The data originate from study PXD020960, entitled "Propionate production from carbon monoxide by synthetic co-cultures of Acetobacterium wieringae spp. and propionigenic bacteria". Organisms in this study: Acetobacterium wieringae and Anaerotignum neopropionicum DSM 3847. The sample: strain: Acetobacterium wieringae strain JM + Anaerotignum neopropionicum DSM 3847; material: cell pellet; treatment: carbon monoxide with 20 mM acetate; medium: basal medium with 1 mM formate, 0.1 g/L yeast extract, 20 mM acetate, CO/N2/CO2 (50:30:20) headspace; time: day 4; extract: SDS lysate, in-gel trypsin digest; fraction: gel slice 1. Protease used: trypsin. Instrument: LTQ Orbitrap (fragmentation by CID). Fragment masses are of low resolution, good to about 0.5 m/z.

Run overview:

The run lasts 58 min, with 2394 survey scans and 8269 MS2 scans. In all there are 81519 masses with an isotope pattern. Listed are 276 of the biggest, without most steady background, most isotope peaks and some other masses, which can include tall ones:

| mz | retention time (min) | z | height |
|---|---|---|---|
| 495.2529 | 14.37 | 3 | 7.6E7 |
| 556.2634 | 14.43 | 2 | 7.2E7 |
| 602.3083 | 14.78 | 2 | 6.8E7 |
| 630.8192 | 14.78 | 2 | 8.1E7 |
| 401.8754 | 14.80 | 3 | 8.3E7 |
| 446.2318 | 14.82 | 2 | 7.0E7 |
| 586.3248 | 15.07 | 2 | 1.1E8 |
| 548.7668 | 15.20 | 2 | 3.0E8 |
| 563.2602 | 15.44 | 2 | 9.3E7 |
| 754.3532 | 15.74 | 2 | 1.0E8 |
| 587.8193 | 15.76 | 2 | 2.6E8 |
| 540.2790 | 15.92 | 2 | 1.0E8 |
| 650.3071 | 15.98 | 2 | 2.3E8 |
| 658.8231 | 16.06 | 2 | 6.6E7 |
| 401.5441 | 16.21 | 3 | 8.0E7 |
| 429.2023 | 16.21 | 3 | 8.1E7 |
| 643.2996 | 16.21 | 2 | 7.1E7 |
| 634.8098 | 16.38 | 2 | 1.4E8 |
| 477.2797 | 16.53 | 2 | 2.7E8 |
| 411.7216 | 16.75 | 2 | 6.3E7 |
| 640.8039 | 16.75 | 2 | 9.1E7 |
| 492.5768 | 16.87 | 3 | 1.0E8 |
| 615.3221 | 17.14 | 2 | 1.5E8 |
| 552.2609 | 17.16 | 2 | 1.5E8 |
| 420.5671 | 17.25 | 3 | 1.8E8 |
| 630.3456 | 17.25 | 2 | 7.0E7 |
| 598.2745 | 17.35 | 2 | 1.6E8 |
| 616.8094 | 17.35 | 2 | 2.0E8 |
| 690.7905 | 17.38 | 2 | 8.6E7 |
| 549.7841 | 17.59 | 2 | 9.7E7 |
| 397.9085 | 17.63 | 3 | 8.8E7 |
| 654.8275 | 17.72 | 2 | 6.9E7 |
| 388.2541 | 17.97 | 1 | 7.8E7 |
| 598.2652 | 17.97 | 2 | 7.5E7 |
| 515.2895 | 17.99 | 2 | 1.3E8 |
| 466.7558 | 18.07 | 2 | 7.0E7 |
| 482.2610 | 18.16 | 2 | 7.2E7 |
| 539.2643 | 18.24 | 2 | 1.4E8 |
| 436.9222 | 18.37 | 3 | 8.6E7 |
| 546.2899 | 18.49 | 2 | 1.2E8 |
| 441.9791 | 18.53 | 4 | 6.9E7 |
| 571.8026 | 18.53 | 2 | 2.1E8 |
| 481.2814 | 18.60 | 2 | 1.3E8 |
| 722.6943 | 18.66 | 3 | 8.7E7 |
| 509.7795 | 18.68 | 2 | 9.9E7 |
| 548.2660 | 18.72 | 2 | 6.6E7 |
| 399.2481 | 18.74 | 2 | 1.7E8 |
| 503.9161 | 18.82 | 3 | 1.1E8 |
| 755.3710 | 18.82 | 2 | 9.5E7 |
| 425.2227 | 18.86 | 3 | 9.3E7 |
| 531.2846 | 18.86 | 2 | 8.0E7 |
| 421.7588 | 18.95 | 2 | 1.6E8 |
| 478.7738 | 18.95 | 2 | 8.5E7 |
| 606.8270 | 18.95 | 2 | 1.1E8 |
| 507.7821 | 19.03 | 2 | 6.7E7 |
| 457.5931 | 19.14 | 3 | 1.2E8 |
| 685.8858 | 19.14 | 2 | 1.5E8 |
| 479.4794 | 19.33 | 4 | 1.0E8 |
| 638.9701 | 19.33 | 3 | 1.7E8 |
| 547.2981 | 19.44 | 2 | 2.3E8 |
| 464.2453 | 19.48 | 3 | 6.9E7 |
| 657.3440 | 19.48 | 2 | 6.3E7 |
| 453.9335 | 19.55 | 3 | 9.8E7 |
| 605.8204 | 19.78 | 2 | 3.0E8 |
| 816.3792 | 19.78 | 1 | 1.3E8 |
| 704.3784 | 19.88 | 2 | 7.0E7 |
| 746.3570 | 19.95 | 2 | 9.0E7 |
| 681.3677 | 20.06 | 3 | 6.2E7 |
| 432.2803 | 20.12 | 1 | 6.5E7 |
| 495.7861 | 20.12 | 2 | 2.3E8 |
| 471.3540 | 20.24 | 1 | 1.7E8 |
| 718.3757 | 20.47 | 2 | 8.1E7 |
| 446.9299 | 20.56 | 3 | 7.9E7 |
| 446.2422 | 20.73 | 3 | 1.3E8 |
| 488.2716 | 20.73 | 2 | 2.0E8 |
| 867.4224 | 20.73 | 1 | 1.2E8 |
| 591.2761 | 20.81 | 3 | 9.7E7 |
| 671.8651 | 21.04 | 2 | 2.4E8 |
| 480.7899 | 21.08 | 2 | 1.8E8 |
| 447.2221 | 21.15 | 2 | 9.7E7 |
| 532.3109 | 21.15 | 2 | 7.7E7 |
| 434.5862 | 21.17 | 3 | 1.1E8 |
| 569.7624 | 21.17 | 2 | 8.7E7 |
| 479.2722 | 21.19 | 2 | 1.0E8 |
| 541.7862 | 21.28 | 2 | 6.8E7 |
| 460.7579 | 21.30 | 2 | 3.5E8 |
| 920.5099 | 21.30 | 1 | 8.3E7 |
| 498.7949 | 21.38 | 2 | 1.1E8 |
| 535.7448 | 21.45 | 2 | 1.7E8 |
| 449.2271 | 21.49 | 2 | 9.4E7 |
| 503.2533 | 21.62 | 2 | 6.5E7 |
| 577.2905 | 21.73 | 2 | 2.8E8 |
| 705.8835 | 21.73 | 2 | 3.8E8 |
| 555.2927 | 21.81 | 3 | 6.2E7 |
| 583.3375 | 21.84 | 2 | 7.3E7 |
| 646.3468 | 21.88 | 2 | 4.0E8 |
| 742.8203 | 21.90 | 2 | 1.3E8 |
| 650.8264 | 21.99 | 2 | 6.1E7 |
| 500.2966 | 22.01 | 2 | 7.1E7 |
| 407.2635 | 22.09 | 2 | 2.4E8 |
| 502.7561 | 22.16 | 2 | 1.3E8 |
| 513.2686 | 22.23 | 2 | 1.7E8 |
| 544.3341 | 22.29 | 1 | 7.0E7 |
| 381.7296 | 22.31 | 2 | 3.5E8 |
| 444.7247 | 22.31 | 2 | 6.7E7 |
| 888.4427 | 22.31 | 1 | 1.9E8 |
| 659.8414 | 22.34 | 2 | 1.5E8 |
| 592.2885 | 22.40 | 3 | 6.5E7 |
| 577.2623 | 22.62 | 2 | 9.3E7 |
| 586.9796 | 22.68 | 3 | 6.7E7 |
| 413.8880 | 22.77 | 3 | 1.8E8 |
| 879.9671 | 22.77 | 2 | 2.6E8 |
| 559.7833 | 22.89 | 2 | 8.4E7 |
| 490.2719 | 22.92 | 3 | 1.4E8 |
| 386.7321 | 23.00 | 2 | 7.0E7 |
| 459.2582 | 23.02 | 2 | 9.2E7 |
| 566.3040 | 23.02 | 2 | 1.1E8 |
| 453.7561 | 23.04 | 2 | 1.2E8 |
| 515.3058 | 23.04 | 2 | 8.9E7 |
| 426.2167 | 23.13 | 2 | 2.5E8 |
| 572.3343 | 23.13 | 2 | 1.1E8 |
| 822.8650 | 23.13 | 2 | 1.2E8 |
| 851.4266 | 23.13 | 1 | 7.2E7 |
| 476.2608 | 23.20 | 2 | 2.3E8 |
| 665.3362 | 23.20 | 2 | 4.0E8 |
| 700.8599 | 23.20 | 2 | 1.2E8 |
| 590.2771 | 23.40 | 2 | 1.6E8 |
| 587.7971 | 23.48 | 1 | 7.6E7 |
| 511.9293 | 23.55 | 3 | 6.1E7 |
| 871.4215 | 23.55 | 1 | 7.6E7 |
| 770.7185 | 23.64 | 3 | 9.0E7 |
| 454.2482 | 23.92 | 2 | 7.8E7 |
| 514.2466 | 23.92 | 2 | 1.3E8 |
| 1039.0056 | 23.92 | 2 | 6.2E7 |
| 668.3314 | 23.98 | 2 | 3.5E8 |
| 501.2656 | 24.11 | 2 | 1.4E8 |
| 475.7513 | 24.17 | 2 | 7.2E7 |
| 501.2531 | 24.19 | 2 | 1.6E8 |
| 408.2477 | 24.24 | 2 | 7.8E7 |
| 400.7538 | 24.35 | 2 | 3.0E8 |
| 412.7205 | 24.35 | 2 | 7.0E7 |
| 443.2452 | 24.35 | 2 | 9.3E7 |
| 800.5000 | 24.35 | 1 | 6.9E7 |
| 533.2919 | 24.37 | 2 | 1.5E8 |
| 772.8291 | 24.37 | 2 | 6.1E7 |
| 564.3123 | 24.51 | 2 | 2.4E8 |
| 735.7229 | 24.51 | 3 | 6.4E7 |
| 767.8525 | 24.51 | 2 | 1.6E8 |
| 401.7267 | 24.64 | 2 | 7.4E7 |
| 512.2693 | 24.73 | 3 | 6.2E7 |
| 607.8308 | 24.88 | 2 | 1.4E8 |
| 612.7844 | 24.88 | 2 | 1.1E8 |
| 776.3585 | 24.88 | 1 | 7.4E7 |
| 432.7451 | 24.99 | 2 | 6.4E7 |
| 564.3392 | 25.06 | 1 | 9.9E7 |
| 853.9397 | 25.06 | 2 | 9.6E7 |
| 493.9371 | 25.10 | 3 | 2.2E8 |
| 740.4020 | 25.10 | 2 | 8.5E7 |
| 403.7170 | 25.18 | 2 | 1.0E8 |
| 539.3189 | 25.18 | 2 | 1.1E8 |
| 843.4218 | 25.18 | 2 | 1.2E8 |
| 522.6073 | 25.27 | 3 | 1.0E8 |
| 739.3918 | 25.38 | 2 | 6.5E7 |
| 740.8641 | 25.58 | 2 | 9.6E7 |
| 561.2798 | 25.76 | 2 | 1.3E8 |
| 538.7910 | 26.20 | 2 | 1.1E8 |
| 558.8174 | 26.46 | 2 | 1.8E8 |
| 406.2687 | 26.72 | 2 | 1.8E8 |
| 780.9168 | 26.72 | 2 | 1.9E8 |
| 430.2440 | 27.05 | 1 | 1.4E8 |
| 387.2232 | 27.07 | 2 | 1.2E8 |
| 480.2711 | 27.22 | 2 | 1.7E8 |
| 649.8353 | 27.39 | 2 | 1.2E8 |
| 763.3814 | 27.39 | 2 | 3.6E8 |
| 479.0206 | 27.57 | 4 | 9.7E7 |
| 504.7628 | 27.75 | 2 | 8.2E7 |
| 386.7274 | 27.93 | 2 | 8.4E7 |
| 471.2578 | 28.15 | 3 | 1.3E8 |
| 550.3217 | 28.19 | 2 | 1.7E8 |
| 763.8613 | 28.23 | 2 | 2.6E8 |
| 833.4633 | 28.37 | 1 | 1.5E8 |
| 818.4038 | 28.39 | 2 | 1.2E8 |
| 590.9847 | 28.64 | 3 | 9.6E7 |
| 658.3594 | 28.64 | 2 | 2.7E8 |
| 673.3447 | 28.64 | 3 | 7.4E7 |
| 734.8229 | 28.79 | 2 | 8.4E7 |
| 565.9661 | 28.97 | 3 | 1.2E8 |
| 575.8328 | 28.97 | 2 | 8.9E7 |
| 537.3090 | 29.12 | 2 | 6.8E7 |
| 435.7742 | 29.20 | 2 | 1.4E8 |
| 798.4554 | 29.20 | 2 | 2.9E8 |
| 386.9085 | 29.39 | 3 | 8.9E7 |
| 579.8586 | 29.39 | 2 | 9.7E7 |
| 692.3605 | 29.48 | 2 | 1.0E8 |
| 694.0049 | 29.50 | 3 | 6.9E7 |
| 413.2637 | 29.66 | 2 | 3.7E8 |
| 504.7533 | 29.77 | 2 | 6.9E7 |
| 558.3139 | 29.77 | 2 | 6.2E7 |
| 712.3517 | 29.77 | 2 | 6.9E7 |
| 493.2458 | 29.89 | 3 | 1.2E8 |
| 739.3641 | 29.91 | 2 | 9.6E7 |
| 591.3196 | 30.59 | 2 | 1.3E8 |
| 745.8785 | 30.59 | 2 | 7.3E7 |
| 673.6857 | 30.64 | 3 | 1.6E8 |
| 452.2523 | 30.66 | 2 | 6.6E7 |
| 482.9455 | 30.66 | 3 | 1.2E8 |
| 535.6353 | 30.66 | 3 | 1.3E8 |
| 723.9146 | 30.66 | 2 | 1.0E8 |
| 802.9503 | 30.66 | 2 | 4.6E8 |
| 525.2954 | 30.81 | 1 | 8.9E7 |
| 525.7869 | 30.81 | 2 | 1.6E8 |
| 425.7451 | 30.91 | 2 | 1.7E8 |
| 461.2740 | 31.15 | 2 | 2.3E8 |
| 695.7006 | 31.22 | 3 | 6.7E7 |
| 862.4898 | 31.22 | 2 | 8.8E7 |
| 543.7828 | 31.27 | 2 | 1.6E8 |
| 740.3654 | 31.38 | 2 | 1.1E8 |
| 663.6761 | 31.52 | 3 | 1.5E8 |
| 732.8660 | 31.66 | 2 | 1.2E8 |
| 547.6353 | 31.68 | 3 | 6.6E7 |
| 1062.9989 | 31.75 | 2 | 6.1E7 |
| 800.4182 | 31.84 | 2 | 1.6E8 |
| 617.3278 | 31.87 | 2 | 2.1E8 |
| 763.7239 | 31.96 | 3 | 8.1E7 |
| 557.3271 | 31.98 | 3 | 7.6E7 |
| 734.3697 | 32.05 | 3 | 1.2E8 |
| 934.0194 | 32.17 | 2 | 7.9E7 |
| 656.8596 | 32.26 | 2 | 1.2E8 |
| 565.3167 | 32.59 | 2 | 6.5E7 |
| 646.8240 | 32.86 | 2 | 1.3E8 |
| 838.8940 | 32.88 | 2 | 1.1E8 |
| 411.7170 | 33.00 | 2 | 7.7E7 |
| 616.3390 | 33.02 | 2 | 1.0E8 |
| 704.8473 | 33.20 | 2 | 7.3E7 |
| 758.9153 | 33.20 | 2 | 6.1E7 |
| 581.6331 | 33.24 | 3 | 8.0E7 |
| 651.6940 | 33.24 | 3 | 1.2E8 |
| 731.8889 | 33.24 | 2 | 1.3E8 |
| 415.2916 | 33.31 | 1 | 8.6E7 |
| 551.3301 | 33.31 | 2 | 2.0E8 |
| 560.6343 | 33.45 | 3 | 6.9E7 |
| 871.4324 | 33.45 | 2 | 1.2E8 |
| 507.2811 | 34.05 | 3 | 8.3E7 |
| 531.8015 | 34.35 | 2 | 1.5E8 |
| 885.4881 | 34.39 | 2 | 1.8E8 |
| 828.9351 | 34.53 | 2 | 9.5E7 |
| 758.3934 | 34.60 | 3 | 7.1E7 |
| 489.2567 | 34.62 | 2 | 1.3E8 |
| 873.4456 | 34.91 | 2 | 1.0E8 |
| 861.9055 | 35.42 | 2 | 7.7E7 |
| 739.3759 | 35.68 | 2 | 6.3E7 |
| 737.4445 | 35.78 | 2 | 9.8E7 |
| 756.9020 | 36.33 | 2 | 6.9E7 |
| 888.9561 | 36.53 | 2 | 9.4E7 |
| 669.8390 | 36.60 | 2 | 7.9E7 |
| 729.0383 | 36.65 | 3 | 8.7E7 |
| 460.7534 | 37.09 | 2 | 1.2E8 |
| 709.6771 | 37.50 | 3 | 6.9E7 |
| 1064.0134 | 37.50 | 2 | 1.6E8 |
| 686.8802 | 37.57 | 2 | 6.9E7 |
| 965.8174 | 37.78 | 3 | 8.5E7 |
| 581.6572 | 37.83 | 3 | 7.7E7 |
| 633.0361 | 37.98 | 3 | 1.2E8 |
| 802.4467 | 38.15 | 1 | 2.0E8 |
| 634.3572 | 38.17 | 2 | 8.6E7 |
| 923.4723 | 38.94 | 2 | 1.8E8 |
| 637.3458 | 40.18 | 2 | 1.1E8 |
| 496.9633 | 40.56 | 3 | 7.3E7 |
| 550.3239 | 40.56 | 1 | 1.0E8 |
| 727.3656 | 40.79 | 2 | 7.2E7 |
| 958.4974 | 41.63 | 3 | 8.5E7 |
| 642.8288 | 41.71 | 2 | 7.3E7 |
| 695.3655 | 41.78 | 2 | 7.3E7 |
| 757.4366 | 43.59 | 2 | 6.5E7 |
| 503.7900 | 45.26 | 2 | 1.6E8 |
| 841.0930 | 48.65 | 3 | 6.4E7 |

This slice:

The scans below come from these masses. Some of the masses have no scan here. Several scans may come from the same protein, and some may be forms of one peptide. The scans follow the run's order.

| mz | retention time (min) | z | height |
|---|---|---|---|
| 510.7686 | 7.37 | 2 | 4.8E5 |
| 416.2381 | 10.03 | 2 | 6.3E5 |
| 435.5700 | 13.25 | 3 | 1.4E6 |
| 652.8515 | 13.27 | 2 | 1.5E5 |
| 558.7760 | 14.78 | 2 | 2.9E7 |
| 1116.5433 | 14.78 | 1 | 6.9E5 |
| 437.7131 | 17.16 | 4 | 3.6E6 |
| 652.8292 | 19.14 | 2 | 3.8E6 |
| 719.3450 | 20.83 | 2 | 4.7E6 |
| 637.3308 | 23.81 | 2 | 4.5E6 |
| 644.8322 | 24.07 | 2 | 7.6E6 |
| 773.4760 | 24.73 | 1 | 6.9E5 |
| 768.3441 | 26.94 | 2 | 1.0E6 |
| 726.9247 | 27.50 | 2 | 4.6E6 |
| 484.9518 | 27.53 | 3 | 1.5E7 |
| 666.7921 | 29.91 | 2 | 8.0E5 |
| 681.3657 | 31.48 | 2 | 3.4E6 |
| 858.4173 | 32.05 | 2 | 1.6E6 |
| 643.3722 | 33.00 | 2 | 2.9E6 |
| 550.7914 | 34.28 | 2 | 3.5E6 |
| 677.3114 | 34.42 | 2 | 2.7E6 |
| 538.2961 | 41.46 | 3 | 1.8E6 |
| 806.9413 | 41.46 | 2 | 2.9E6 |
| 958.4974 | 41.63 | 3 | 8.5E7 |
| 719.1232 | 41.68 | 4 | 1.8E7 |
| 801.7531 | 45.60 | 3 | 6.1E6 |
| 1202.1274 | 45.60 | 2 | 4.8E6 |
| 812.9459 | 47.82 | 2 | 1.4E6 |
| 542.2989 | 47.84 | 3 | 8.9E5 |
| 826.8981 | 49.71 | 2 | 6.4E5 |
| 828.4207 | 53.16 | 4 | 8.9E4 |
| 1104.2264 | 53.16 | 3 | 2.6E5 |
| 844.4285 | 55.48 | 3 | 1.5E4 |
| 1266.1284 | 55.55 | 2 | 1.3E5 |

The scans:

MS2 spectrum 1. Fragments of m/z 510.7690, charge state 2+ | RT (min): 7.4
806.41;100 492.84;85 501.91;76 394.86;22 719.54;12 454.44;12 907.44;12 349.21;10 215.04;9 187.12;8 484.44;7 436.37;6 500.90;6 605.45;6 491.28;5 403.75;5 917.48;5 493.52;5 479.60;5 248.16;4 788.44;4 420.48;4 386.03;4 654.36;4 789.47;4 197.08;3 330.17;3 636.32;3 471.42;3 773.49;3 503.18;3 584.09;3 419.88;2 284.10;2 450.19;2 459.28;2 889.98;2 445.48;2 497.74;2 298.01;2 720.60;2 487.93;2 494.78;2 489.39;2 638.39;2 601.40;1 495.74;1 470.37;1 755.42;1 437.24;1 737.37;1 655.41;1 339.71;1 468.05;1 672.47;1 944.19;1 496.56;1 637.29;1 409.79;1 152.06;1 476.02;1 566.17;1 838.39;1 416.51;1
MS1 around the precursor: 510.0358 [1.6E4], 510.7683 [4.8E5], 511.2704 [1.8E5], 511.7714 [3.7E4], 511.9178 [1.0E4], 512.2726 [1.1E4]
Peptide: LTSNNAATTK, probability 99%
Annotated peaks: 187.12 (a2), 197.08 (b2-H2O), 215.04 (b2), 248.16 (y2), 284.10 (b3-H2O), 349.21 (y3), 394.86 (y8-H2O(2+)), 403.75 (y8(2+)), 454.44 (y9(2+)), 491.28 (y5), 501.91 (parent-H2O(2+)), 605.45 (y6), 654.36 (b7-H2O), 719.54 (y7), 720.60 (y7 M+1), 773.49 (b8), 788.44 (y8-H2O), 806.41 (y8), 907.44 (y9)

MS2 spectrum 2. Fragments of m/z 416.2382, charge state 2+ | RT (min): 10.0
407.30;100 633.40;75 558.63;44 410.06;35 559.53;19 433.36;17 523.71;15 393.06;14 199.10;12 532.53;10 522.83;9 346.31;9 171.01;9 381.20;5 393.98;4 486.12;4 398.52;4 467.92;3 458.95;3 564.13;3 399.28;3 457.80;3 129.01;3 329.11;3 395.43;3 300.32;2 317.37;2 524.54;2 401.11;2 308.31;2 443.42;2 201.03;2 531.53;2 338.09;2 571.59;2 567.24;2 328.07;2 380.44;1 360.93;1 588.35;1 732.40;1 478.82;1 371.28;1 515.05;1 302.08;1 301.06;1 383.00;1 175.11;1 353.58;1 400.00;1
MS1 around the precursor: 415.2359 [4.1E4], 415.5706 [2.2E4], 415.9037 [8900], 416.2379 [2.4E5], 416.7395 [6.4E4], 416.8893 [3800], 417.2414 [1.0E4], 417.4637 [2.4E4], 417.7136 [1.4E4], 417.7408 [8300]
Peptide: VVTVSGNR, probability 99%
Annotated peaks: 171.01 (a2), 199.10 (b2), 300.32 (b3), 317.37 (y6(2+)), 346.31 (y3), 381.20 (b4-H2O), 407.30 (parent-H2O(2+)), 433.36 (y4), 532.53 (y5), 633.40 (y6)

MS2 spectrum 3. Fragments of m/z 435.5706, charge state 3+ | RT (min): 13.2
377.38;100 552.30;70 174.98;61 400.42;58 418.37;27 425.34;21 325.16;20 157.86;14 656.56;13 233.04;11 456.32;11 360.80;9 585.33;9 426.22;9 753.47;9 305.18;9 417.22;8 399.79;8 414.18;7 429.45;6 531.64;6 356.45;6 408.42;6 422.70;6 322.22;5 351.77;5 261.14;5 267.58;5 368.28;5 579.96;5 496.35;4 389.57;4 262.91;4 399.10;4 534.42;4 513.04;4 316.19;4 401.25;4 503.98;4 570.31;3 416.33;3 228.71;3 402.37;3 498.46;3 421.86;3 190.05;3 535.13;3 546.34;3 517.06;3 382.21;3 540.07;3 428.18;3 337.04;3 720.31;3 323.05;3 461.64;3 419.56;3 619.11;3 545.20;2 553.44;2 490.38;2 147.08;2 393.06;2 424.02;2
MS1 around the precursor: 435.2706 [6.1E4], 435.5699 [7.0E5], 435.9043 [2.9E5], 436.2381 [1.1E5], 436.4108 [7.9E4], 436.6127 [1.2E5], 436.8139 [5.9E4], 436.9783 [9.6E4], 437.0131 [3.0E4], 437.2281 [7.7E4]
Peptide: SQHAGAPAEPIVK, probability 99%
Annotated peaks: 147.08 (y1), 325.16 (a3 or b7(2+)), 360.80 (b8(2+)), 377.38 (y7(2+)), 425.34 (b9(2+)), 456.32 (y4), 552.30 (b6), 553.44 (b6 M+1), 585.33 (y5), 656.56 (y6), 720.31 (b8), 753.47 (y7)

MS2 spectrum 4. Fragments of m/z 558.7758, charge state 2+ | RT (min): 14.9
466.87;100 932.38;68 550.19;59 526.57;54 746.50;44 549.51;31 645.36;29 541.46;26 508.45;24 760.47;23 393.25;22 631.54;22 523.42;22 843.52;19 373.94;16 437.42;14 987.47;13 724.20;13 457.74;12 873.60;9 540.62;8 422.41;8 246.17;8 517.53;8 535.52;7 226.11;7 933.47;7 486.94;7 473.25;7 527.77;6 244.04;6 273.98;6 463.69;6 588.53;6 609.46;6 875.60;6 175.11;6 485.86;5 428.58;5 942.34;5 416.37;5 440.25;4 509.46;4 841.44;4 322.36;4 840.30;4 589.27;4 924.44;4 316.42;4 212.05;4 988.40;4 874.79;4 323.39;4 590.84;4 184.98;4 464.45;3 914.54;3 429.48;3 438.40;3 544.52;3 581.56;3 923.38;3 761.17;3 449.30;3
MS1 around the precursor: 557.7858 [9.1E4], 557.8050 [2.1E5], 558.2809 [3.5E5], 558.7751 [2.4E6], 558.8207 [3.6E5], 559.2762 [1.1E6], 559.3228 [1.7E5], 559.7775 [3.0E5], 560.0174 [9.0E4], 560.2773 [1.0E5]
Peptide: AIGETHDAFR, probability 99%
Annotated peaks: 175.11 (y1), 322.36 (y2), 373.94 (y6(2+)), 393.25 (y3), 457.74 (y8-H2O(2+)), 466.87 (y8(2+)), 508.45 (y4), 509.46 (y4 M+1), 523.42 (y9(2+)), 550.19 (parent-H2O(2+)), 609.46 (b6), 645.36 (y5), 724.20 (b7), 746.50 (y6), 924.44 (b9-H2O), 932.38 (y8), 933.47 (y8 M+1), 942.34 (b9)

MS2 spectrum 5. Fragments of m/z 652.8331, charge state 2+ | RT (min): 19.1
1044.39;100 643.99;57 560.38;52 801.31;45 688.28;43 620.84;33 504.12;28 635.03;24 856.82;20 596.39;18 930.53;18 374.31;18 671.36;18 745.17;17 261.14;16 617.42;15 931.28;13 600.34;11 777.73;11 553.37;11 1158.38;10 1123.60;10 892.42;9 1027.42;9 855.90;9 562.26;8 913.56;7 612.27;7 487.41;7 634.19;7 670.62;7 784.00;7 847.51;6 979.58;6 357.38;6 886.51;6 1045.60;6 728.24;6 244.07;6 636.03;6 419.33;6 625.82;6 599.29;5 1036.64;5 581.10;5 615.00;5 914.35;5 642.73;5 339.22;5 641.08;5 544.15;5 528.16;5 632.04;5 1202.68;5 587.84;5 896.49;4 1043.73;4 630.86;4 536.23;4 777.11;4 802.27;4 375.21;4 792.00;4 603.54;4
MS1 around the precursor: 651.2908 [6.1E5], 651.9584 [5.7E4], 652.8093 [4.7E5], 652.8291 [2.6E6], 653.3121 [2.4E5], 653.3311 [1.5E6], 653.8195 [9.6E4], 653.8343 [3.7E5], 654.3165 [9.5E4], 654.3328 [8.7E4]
Peptide: LM[Oxidation]NEIQGELNK, probability 99%
Annotated peaks: 261.14 (y2 or b2), 374.31 (y3), 504.12 (b4), 560.38 (y5), 596.39 (y10(2+)), 599.29 (b5-H2O), 600.34 (b5-NH3), 617.42 (b5), 643.99 (parent-H2O(2+)), 671.36 (y6-NH3), 688.28 (y6), 728.24 (b6-NH3), 745.17 (b6), 801.31 (y7), 930.53 (y8), 931.28 (b8), 1027.42 (b9-NH3 or y9-NH3), 1044.39 (y9 or b9), 1158.38 (b10)

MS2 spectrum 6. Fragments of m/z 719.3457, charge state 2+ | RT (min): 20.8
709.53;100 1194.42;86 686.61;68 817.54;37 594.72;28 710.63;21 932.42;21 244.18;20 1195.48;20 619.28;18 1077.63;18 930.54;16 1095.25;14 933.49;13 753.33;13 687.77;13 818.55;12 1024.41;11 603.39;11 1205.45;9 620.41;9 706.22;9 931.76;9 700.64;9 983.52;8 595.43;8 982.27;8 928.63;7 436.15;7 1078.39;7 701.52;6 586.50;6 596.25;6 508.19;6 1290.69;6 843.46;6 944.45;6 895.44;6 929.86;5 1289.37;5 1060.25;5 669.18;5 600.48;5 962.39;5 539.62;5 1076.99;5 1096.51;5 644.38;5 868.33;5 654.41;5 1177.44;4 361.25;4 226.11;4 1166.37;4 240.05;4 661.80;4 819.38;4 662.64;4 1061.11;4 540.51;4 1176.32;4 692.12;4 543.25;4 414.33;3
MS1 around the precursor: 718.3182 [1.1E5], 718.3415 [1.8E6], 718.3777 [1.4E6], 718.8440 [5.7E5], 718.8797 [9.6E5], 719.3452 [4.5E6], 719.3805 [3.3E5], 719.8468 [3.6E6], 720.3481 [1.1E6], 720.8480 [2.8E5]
Peptide: no confident match

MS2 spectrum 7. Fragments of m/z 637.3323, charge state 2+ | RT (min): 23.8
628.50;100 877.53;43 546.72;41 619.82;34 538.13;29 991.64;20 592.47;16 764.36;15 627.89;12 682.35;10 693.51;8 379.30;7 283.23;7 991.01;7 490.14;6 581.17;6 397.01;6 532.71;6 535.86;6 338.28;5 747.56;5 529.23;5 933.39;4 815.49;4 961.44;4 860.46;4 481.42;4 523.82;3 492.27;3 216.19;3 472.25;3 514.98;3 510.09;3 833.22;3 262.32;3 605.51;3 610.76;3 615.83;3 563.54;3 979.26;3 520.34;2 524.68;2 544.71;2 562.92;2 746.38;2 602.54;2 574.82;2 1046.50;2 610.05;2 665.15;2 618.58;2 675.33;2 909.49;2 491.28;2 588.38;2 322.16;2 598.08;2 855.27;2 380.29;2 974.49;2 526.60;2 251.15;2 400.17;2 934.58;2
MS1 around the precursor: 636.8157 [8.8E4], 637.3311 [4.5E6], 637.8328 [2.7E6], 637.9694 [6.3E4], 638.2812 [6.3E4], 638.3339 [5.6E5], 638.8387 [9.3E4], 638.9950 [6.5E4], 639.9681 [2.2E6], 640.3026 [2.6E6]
Peptide: INHNITALNTY, probability 99%
Annotated peaks: 283.23 (y2), 492.27 (y4-H2O), 546.72 (b10(2+)), 592.47 (b5), 628.50 (parent-H2O(2+)), 675.33 (b6-H2O), 682.35 (y6), 693.51 (b6), 746.38 (b7-H2O), 747.56 (b7-NH3), 764.36 (b7), 860.46 (b8-NH3), 877.53 (b8), 909.49 (y8), 991.64 (b9), 1046.50 (y9)

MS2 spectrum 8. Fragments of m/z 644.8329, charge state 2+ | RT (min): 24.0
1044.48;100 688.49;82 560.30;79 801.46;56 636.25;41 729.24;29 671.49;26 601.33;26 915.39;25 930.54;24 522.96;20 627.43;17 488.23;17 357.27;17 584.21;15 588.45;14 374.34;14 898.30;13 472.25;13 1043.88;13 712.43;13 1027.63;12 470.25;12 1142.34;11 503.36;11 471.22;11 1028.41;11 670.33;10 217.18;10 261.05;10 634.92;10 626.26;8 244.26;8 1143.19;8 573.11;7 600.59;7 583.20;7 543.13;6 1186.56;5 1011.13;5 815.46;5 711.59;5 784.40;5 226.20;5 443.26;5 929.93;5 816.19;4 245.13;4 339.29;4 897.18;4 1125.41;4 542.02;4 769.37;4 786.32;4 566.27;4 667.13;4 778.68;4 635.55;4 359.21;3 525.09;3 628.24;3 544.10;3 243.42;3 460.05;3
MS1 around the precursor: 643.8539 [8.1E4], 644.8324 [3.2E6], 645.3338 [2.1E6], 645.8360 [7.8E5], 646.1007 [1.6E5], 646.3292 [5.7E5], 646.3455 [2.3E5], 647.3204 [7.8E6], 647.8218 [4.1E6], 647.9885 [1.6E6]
Against scan 5, the neutral mass is about 16.00 Da lighter. Shared peaks include scan 5's y3, y5, y6, y7 and y8. Shifted by that mass: that scan's b4 to 488.23, b5 to 601.33, b6 to 729.24, b8 to 915.39, b10 to 1142.34.
Peptide: LMNEIQGELNK, probability 99%
Annotated peaks: 217.18 (a2), 244.26 (y2-NH3), 261.05 (y2), 357.27 (y3-NH3), 359.21 (b3), 374.34 (y3), 470.25 (b4-H2O), 488.23 (b4), 503.36 (y4), 522.96 (y9(2+)), 560.30 (y5), 583.20 (b5-H2O), 584.21 (b5-NH3), 588.45 (y10(2+)), 601.33 (b5), 636.25 (parent-H2O(2+)), 670.33 (y6-H2O), 688.49 (y6), 712.43 (b6-NH3), 729.24 (b6), 769.37 (b7-NH3), 784.40 (y7-NH3), 786.32 (b7), 801.46 (y7), 898.30 (b8-NH3), 915.39 (b8), 930.54 (y8), 1044.48 (y9), 1125.41 (b10-NH3), 1142.34 (b10), 1143.19 (b10 M+1)

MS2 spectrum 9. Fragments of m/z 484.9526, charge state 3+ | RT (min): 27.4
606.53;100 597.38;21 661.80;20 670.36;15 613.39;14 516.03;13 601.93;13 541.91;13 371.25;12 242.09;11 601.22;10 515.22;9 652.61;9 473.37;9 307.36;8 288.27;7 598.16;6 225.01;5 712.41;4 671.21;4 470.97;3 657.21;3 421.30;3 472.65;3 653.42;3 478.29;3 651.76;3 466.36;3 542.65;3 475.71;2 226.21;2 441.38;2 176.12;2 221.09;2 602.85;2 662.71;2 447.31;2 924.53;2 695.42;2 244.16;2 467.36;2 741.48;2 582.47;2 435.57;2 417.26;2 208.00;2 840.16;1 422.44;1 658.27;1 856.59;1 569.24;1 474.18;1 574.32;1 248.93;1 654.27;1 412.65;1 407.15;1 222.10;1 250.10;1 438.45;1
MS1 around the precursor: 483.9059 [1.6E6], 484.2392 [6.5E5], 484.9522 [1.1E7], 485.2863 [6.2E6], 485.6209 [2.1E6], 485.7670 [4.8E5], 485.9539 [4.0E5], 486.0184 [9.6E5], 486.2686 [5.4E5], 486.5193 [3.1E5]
Peptide: LQELLDKPVELR, probability 99%
Annotated peaks: 242.09 (b2), 288.27 (y2), 307.36 (y5(2+)), 371.25 (b3 or y6(2+)), 466.36 (b4-H2O), 541.91 (y9(2+)), 597.38 (b5), 606.53 (y10(2+)), 613.39 (y5), 670.36 (y11(2+)), 712.41 (b6)

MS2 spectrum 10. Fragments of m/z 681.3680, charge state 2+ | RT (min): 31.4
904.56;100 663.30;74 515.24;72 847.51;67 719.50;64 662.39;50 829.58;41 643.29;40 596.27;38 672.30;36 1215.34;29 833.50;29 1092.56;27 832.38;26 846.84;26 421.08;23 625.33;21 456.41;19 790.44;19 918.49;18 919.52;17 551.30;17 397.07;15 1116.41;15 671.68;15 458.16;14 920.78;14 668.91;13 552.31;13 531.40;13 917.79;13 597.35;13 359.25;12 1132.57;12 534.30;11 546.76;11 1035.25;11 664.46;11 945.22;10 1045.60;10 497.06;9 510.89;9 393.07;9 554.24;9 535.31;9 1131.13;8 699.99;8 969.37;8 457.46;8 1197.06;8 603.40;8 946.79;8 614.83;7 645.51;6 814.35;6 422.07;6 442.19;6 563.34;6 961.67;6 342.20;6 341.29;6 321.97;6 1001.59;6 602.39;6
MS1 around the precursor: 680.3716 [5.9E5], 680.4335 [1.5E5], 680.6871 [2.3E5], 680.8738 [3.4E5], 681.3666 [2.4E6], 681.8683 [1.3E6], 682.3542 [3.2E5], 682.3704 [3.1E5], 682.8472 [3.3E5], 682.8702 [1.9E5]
Peptide: GIVGMGGAGFPTAVK, probability 99%
Annotated peaks: 458.16 (b5), 515.24 (y5 or b6), 546.76 (y12(2+)), 554.24 (b7-H2O), 596.27 (y13(2+)), 625.33 (b8-H2O), 643.29 (b8), 645.51 (y6-NH3), 662.39 (y6), 672.30 (parent-H2O(2+)), 719.50 (y7), 790.44 (y8), 847.51 (y9), 904.56 (y10), 1045.60 (b12), 1092.56 (y12), 1116.41 (b13)

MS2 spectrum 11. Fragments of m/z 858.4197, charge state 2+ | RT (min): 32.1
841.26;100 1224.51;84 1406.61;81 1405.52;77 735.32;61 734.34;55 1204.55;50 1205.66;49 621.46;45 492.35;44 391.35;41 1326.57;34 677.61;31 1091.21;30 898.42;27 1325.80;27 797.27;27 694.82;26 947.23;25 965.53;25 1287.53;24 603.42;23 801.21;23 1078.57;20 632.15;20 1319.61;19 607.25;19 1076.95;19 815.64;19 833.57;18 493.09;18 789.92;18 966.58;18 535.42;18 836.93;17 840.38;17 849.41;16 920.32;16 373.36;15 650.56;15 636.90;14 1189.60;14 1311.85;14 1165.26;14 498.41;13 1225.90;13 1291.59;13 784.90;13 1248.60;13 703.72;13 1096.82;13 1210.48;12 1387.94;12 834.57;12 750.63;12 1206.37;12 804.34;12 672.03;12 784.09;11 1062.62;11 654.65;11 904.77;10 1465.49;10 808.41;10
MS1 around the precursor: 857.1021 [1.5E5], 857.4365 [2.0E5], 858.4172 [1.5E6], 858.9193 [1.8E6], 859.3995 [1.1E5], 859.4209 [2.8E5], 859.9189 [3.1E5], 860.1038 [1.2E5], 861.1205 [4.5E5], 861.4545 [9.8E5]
Peptide: FYSNNQEVLETPFK, probability 99%
Annotated peaks: 391.35 (y3), 492.35 (y4), 621.46 (y5), 734.34 (y6), 784.90 (y13(2+)), 833.57 (y7), 834.57 (y7 M+1), 849.41 (parent-H2O(2+)), 1078.57 (b9-NH3), 1204.55 (y10), 1224.51 (b10), 1325.80 (b11), 1405.52 (y12), 1406.61 (y12 M+1)

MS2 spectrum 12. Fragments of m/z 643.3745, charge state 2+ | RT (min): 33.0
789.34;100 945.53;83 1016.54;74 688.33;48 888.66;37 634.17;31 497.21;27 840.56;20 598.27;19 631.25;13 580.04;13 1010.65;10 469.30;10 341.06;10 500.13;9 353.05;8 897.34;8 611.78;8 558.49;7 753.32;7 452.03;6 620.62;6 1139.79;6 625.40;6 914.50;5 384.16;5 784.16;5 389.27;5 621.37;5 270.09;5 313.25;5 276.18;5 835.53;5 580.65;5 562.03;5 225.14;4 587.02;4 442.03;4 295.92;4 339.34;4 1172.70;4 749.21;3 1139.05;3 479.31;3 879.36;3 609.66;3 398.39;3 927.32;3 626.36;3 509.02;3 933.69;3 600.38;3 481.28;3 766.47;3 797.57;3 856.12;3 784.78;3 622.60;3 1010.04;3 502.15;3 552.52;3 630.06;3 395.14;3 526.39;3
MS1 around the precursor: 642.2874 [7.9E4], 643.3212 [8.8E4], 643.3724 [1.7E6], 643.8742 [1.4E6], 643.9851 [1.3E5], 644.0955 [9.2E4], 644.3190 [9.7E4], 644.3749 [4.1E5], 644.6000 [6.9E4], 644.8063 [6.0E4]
Peptide: IGVAGVTGELLEK, probability 99%
Annotated peaks: 270.09 (b3), 276.18 (y2), 313.25 (a4), 341.06 (b4), 389.27 (y3), 469.30 (a6), 479.31 (b6-H2O), 497.21 (b6), 502.15 (y4), 598.27 (b7), 631.25 (y5), 634.17 (parent-H2O(2+)), 688.33 (y6), 766.47 (b9-H2O), 789.34 (y7), 879.36 (b10-H2O), 888.66 (y8), 897.34 (b10), 945.53 (y9), 1010.65 (b11), 1016.54 (y10), 1172.70 (y12)

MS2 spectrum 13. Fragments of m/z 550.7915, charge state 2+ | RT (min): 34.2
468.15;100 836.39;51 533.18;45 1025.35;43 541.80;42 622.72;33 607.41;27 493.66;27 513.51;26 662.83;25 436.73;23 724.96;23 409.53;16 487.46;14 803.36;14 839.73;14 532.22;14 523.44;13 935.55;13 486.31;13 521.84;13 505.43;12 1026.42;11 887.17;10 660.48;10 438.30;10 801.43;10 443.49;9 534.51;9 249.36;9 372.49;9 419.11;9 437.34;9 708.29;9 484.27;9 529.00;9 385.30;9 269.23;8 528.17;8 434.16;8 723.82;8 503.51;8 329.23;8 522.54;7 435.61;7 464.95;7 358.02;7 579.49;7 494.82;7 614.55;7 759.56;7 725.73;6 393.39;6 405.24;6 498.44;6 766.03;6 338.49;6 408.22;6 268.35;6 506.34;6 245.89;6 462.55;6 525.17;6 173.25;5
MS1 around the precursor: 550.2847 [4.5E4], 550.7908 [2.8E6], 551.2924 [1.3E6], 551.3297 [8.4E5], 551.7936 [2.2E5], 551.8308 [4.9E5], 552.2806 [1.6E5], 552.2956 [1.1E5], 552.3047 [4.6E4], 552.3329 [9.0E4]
Peptide: unidentified

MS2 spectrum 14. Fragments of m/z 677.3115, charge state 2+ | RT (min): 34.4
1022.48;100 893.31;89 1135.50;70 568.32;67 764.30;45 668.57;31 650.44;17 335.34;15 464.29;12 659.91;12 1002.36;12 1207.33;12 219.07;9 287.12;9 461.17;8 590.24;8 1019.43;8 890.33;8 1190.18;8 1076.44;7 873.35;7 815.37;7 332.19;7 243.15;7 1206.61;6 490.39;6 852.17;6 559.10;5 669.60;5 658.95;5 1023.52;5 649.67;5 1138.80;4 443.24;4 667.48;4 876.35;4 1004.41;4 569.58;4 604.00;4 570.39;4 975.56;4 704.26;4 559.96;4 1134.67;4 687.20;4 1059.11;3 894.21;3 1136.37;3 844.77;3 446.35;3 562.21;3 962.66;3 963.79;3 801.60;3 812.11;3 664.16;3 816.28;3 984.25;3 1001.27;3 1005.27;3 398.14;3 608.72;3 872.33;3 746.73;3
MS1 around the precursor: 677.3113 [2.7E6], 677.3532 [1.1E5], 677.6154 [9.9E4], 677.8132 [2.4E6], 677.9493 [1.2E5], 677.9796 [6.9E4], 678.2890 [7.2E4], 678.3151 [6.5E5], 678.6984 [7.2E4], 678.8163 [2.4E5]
Peptide: FALEENWEGMK, probability 99%
Annotated peaks: 219.07 (b2), 332.19 (b3), 335.34 (y3), 443.24 (b4-H2O), 461.17 (b4), 464.29 (y4), 568.32 (y9(2+)), 590.24 (b5), 650.44 (y5), 668.57 (parent-H2O(2+)), 687.20 (b6-NH3), 704.26 (b6), 764.30 (y6), 872.33 (b7-H2O), 873.35 (b7-NH3), 876.35 (y7-NH3), 890.33 (b7), 893.31 (y7), 894.21 (y7 M+1), 1002.36 (b8-NH3), 1004.41 (y8-H2O), 1005.27 (y8-H2O M+1), 1019.43 (b8), 1022.48 (y8), 1023.52 (y8 M+1), 1076.44 (b9), 1135.50 (y9), 1136.37 (y9 M+1), 1206.61 (y10), 1207.33 (b10)

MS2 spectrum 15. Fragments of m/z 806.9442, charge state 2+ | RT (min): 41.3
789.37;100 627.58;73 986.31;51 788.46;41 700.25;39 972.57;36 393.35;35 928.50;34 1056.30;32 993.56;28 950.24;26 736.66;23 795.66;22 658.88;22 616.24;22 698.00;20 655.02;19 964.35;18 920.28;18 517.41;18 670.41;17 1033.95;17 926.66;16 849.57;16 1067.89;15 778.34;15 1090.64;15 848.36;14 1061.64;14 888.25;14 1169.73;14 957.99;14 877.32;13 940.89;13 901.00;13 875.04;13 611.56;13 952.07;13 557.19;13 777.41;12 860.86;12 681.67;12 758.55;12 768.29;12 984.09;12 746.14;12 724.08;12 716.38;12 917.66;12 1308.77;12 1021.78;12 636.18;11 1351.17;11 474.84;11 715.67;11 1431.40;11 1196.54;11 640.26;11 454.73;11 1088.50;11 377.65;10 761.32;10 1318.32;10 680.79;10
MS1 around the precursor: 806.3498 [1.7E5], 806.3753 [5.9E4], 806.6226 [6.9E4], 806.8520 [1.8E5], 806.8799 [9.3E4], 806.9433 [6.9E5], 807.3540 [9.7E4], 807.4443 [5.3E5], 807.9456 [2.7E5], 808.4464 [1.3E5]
Peptide: AVSDAIQLGMPLIER, probability 90%
Annotated peaks: 557.19 (b6), 627.58 (y5), 758.55 (y6), 928.50 (y8), 986.31 (b10), 1056.30 (y9), 1169.73 (y10), 1196.54 (b12)

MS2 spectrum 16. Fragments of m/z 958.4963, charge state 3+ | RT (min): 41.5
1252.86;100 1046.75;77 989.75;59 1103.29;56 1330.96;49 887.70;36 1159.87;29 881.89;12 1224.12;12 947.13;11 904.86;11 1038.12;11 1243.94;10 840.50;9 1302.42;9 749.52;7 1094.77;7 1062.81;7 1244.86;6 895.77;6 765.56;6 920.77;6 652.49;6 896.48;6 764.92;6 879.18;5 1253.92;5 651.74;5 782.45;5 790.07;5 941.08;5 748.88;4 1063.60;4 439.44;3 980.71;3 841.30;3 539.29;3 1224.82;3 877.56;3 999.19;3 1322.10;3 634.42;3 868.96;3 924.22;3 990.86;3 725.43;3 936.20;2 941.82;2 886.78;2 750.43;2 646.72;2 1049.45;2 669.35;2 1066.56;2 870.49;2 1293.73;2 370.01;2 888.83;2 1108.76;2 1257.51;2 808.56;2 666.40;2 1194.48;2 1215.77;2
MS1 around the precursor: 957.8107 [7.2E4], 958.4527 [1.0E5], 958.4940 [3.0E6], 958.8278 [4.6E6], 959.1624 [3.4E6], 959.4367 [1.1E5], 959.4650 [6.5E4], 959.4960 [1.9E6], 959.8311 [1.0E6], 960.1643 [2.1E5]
Peptide: NVGVGELLNGLQTETGETALKPYQEGR, probability 99%
Annotated peaks: 439.44 (y7(2+)), 539.29 (b6-NH3), 634.42 (y5-H2O), 669.35 (b7), 725.43 (y13(2+)), 749.52 (y6), 750.43 (y6 M+1), 765.56 (b8-NH3), 782.45 (b8), 790.07 (y14(2+)), 840.50 (y15(2+)), 877.56 (y7), 887.70 (y25(3+)), 896.48 (b9), 904.86 (y16(2+)), 989.75 (y18(2+)), 999.19 (b20(2+)), 1046.75 (y19(2+)), 1103.29 (y20(2+)), 1159.87 (y21(2+)), 1224.12 (y22(2+)), 1243.94 (y23-H2O(2+)), 1252.86 (y23(2+)), 1302.42 (y24(2+)), 1330.96 (y25(2+))

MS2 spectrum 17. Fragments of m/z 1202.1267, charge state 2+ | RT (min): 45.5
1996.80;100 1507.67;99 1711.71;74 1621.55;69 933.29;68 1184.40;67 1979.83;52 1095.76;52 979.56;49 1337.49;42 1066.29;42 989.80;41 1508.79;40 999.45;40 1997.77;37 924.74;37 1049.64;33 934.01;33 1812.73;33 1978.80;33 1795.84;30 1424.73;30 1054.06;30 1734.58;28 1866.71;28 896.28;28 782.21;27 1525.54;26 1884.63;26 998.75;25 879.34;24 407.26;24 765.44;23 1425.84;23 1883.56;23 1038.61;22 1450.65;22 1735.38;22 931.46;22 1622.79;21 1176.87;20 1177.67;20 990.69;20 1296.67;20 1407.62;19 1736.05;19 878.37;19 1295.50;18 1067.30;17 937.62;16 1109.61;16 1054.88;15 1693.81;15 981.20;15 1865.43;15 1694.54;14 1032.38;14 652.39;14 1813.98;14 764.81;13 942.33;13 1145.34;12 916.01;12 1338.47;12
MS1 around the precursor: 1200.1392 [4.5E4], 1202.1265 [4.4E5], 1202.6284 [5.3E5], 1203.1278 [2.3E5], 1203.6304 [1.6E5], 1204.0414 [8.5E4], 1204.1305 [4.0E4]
Relative to scan 16, this peptide measures about 470.23 Da lighter. Recurring here: that scan's b8 and b9. Moved by the same mass, divided by the ion's charge: that scan's y7 to 407.26 (y3 here), y21(2+) to 924.74 (y17(2+) here), y25(2+) to 1095.76 (y21(2+) here).
Peptide: NVGVGELLNGLQTETGETALKPY, probability 99%
Annotated peaks: 407.26 (y3), 765.44 (b8-NH3), 782.21 (b8), 878.37 (y8 or b9-H2O), 879.34 (b9-NH3), 896.28 (b9), 924.74 (y17(2+)), 979.56 (y9), 1066.29 (b11), 1067.30 (b11 M+1), 1095.76 (y21(2+)), 1145.34 (y22(2+)), 1295.50 (b13), 1337.49 (y12), 1338.47 (y12 M+1), 1407.62 (b14-NH3), 1424.73 (b14), 1425.84 (b14 M+1), 1450.65 (y13), 1507.67 (y14), 1508.79 (y14 M+1), 1525.54 (b15), 1621.55 (y15), 1693.81 (b17-H2O), 1694.54 (b17-NH3), 1711.71 (b17), 1734.58 (y16), 1812.73 (b18), 1866.71 (b19-NH3), 1883.56 (b19), 1884.63 (b19 M+1), 1978.80 (b20-H2O), 1979.83 (b20-NH3), 1996.80 (b20), 1997.77 (b20 M+1)

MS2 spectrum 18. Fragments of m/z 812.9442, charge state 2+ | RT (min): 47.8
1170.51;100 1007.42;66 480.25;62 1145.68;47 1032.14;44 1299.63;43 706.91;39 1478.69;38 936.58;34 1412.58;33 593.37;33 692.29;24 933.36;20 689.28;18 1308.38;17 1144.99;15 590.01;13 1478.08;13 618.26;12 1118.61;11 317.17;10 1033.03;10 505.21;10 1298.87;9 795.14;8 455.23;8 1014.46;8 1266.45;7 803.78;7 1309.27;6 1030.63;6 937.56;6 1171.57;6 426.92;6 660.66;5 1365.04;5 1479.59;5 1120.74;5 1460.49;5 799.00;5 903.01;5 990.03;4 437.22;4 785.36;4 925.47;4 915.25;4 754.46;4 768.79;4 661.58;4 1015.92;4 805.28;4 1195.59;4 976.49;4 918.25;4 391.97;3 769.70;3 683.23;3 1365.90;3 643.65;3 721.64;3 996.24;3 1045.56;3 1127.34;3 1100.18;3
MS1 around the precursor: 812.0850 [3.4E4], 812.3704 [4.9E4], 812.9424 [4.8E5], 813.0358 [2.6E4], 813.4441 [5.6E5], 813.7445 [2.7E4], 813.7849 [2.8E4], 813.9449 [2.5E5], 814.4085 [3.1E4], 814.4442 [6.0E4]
Peptide: VLLEYADEVIYGLK, probability 99%
Annotated peaks: 317.17 (y3), 437.22 (b4-H2O), 455.23 (b4), 480.25 (y4), 593.37 (y5), 618.26 (b5), 689.28 (b6), 692.29 (y6), 706.91 (y12(2+)), 915.25 (b8-H2O), 933.36 (b8), 936.58 (y8), 937.56 (y8 M+1), 1007.42 (y9), 1014.46 (b9-H2O), 1032.14 (b9), 1033.03 (b9 M+1), 1145.68 (b10), 1170.51 (y10), 1171.57 (y10 M+1), 1299.63 (y11), 1308.38 (b11), 1309.27 (b11 M+1), 1412.58 (y12), 1478.69 (b13), 1479.59 (b13 M+1)

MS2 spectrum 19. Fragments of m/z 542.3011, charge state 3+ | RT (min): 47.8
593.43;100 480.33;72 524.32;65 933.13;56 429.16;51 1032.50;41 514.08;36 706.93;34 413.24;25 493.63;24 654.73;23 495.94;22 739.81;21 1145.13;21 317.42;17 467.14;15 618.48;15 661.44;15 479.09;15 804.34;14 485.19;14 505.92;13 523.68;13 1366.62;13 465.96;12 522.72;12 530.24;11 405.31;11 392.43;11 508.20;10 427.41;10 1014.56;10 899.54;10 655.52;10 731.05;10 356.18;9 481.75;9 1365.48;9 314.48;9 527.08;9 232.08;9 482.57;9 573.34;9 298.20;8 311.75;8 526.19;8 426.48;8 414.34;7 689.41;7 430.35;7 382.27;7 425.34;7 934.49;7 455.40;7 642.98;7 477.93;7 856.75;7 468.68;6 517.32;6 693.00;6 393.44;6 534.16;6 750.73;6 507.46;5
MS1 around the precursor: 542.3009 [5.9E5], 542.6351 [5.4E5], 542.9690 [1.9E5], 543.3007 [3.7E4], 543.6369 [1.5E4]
Same neutral mass as scan 18, in a different charge state and at about the same time. The peaks in common include scan 18's b4, b5, b6, b9, y3, y4, y5 and y12(2+).
Peptide: VLLEYADEVIYGLK, probability 99%
Annotated peaks: 298.20 (a3), 317.42 (y3), 455.40 (b4), 467.14 (b8(2+)), 468.68 (y8(2+)), 480.33 (y4), 573.34 (b10(2+)), 593.43 (y5), 618.48 (b5), 654.73 (b11(2+)), 661.44 (a6), 689.41 (b6), 706.93 (y12(2+)), 731.05 (b13-H2O(2+)), 739.81 (b13(2+)), 804.34 (b7), 1014.56 (b9-H2O), 1032.50 (b9)

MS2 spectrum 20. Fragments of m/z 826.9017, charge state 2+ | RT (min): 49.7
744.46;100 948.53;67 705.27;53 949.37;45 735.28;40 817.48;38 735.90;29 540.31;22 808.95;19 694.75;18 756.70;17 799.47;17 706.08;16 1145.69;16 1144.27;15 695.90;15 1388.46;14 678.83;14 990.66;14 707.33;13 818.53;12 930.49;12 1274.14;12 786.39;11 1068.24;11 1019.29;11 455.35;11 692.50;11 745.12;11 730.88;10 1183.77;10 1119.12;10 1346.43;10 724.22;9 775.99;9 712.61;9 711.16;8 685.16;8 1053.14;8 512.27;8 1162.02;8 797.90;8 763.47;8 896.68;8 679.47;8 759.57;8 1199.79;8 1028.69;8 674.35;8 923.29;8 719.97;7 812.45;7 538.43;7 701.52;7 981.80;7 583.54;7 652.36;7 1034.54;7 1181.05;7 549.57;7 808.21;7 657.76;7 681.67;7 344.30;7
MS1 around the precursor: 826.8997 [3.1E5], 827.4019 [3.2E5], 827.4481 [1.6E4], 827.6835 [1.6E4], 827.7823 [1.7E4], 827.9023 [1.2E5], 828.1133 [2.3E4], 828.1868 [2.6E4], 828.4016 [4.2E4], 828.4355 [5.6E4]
Peptide: no peptide assigned

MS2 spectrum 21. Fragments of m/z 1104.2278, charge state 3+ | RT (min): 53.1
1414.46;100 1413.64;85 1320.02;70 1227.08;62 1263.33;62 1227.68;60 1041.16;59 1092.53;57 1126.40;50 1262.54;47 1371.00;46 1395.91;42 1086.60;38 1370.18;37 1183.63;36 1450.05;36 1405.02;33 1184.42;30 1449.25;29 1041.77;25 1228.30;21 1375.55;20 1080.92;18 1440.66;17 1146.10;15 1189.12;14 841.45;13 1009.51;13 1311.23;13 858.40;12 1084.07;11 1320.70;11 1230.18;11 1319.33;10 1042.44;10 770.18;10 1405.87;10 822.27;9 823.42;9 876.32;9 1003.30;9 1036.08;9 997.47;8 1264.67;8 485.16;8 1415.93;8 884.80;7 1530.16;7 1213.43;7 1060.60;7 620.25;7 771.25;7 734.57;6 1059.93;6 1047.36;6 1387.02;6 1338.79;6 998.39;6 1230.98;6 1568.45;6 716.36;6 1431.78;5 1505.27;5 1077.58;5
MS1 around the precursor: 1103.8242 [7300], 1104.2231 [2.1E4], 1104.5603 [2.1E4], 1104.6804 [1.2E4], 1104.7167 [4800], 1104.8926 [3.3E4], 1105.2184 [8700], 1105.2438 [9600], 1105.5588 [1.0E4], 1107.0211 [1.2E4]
Peptide: GLDQASTNASDGISLLQTAEGALNETHSILQR, probability 90%
Annotated peaks: 485.16 (b5), 734.57 (y13(2+)), 770.18 (y14(2+) or b8-NH3), 841.45 (b9-NH3), 858.40 (b9), 884.80 (y16(2+)), 997.47 (y18(2+)), 1009.51 (y29(3+)), 1041.16 (y19(2+)), 1060.60 (b11), 1126.40 (y21(2+)), 1183.63 (y22(2+)), 1213.43 (b13-NH3), 1227.08 (y23(2+)), 1262.54 (y24(2+)), 1264.67 (y11-NH3), 1320.02 (y25(2+)), 1320.70 (y12-H2O), 1338.79 (y12), 1370.18 (y26(2+)), 1413.64 (y27(2+)), 1449.25 (y28(2+))

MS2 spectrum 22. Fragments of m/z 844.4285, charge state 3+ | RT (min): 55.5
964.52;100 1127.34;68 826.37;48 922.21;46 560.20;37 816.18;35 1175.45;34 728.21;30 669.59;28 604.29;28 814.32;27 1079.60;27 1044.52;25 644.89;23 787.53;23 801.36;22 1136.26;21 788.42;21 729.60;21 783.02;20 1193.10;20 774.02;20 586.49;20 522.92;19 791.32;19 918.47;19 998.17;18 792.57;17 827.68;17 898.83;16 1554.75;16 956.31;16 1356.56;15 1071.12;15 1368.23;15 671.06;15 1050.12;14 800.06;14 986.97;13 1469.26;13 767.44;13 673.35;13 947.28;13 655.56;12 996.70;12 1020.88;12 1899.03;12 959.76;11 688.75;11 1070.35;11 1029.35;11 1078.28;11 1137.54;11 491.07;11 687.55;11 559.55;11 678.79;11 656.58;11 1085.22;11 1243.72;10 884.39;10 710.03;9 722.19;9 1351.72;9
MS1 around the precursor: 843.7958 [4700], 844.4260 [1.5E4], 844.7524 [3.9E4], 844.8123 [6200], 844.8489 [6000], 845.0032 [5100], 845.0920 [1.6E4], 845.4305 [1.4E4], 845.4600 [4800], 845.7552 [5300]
Against scan 8, the neutral mass is about 1242.61 Da heavier. The peaks in common include scan 8's y5, y7, y9 and y9(2+).
Peptide: LFTEIPYTDYLMNEIQGELNK, probability 90%
Annotated peaks: 491.07 (b4), 522.92 (y9(2+)), 560.20 (y5), 604.29 (b5), 644.89 (y11(2+)), 673.35 (a6), 678.79 (b11(2+)), 801.36 (y7), 922.21 (b15(2+)), 964.52 (y16(2+)), 986.97 (b16(2+)), 1020.88 (y17(2+)), 1044.52 (y9), 1079.60 (b18(2+)), 1136.26 (y19(2+) or b19(2+)), 1175.45 (y10), 1193.10 (b20(2+)), 1356.56 (b11)

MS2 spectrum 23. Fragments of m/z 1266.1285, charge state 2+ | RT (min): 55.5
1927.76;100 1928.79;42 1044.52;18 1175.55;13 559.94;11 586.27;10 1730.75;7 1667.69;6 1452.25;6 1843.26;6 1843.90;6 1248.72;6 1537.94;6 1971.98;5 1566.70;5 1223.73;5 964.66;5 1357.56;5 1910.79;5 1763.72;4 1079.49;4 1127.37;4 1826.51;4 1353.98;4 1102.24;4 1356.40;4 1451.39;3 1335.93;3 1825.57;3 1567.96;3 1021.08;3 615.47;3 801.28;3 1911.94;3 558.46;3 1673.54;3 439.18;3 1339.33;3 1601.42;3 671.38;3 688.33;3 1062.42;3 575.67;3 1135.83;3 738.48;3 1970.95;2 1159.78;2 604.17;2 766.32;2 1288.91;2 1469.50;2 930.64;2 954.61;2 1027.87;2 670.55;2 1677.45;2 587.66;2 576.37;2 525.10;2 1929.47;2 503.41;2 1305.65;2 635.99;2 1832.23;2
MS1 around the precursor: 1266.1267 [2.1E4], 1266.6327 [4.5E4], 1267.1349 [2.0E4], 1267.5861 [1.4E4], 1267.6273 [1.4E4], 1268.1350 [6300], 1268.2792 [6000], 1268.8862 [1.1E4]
Same neutral mass as scan 22, at another charge and at about the same time. Shared peaks include scan 22's b5, y5, y7, y9, y10, y16(2+) and y17(2+).
Peptide: LFTEIPYTDYLMNEIQGELNK, probability 99%
Annotated peaks: 503.41 (y4), 559.94 (y5), 576.37 (a5), 586.27 (b5-H2O), 604.17 (b5), 671.38 (y6-NH3), 688.33 (y6), 801.28 (y7), 930.64 (y8), 964.66 (y16(2+)), 1021.08 (y17(2+)), 1044.52 (y9), 1062.42 (b9-H2O), 1175.55 (y10), 1566.70 (y13), 1667.69 (y14), 1730.75 (b14), 1843.90 (b15), 1910.79 (y16-NH3), 1911.94 (y16-NH3 M+1), 1927.76 (y16), 1928.79 (y16 M+1), 1971.98 (b16)

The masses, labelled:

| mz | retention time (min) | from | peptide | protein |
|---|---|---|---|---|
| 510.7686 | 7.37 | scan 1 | LTSNNAATTK | Flagellin (A0A5D0WNR5) |
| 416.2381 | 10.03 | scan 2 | VVTVSGNR | Ion-translocating oxidoreductase complex subunit C (A0A1F2PDH2) |
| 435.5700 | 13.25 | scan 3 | SQHAGAPAEPIVK | Ion-translocating oxidoreductase complex subunit C (A0A1F2PDH2) |
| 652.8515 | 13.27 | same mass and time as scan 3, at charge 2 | SQHAGAPAEPIVK | Ion-translocating oxidoreductase complex subunit C (A0A1F2PDH2) |
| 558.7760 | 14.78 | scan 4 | AIGETHDAFR | Molybdopterin-dependent oxidoreductase (A0A5D0WW32) |
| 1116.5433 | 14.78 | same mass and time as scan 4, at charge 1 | AIGETHDAFR | Molybdopterin-dependent oxidoreductase (A0A5D0WW32) |
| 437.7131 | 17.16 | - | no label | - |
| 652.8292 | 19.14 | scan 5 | LM[Oxidation]NEIQGELNK | Molybdopterin-dependent oxidoreductase (A0A5D0WW32) |
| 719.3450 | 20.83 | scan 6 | no label | - |
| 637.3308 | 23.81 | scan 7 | INHNITALNTY | Flagellin (A0A5D0WNR5) |
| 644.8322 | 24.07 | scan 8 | LMNEIQGELNK | Molybdopterin-dependent oxidoreductase (A0A5D0WW32) |
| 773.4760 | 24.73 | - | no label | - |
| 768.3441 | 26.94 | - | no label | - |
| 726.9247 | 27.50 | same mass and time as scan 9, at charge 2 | LQELLDKPVELR | Ion-translocating oxidoreductase complex subunit C (A0A1F2PDH2) |
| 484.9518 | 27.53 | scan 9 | LQELLDKPVELR | Ion-translocating oxidoreductase complex subunit C (A0A1F2PDH2) |
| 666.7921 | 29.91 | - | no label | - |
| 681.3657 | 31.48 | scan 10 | GIVGMGGAGFPTAVK | Ion-translocating oxidoreductase complex subunit C (A0A1F2PDH2) |
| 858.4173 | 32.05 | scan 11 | FYSNNQEVLETPFK | hisS |
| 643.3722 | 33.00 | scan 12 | IGVAGVTGELLEK | hisS |
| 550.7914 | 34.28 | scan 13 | no label | - |
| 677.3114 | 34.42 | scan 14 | FALEENWEGMK | Ion-translocating oxidoreductase complex subunit C (A0A1F2PDH2) |
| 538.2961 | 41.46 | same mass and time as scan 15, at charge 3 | AVSDAIQLGMPLIER | Ion-translocating oxidoreductase complex subunit C (A0A1F2PDH2) |
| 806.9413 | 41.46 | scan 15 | AVSDAIQLGMPLIER | Ion-translocating oxidoreductase complex subunit C (A0A1F2PDH2) |
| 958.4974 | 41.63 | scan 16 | NVGVGELLNGLQTETGETALKPYQEGR | Molybdopterin-dependent oxidoreductase (A0A5D0WW32) |
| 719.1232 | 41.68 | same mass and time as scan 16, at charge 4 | NVGVGELLNGLQTETGETALKPYQEGR | Molybdopterin-dependent oxidoreductase (A0A5D0WW32) |
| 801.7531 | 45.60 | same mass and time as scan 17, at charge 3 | NVGVGELLNGLQTETGETALKPY | Molybdopterin-dependent oxidoreductase (A0A5D0WW32) |
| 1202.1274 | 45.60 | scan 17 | NVGVGELLNGLQTETGETALKPY | Molybdopterin-dependent oxidoreductase (A0A5D0WW32) |
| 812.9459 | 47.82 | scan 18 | VLLEYADEVIYGLK | Ion-translocating oxidoreductase complex subunit C (A0A1F2PDH2) |
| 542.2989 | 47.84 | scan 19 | VLLEYADEVIYGLK | Ion-translocating oxidoreductase complex subunit C (A0A1F2PDH2) |
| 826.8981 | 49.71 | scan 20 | no label | - |
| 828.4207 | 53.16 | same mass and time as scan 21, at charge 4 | GLDQASTNASDGISLLQTAEGALNETHSILQR | Flagellin (A0A5D0WNR5) |
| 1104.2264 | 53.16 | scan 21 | GLDQASTNASDGISLLQTAEGALNETHSILQR | Flagellin (A0A5D0WNR5) |
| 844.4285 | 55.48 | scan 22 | LFTEIPYTDYLMNEIQGELNK | Molybdopterin-dependent oxidoreductase (A0A5D0WW32) |
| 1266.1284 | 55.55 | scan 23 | LFTEIPYTDYLMNEIQGELNK | Molybdopterin-dependent oxidoreductase (A0A5D0WW32) |

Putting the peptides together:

- Scans 1, 7 and 21: 3 peptides of Flagellin (FXB42_08730, A0A5D0WNR5). These scans cover residues 3-13, 16-25 and 58-89 of its 359 residues.
- Scans 2, 3, 9, 10, 14, 15, 18 and 19: 7 peptides of Ion-translocating oxidoreductase complex subunit C (rnfC_3, A0A1F2PDH2). These scans cover residues 191-202, 259-271, 355-369, 396-409, 492-514 and 606-616 of its 654 residues.
- Scans 4, 5, 8, 16, 17, 22 and 23: 5 peptides of Molybdopterin-dependent oxidoreductase (FXB42_01835, A0A5D0WW32). These scans cover residues 1110-1167 of its 1171 residues.
- Scans 11 and 12: 2 peptides of Histidine--tRNA ligase (hisS, A0A1F2PK89). These scans cover residues 100-113 and 206-218 of its 411 residues.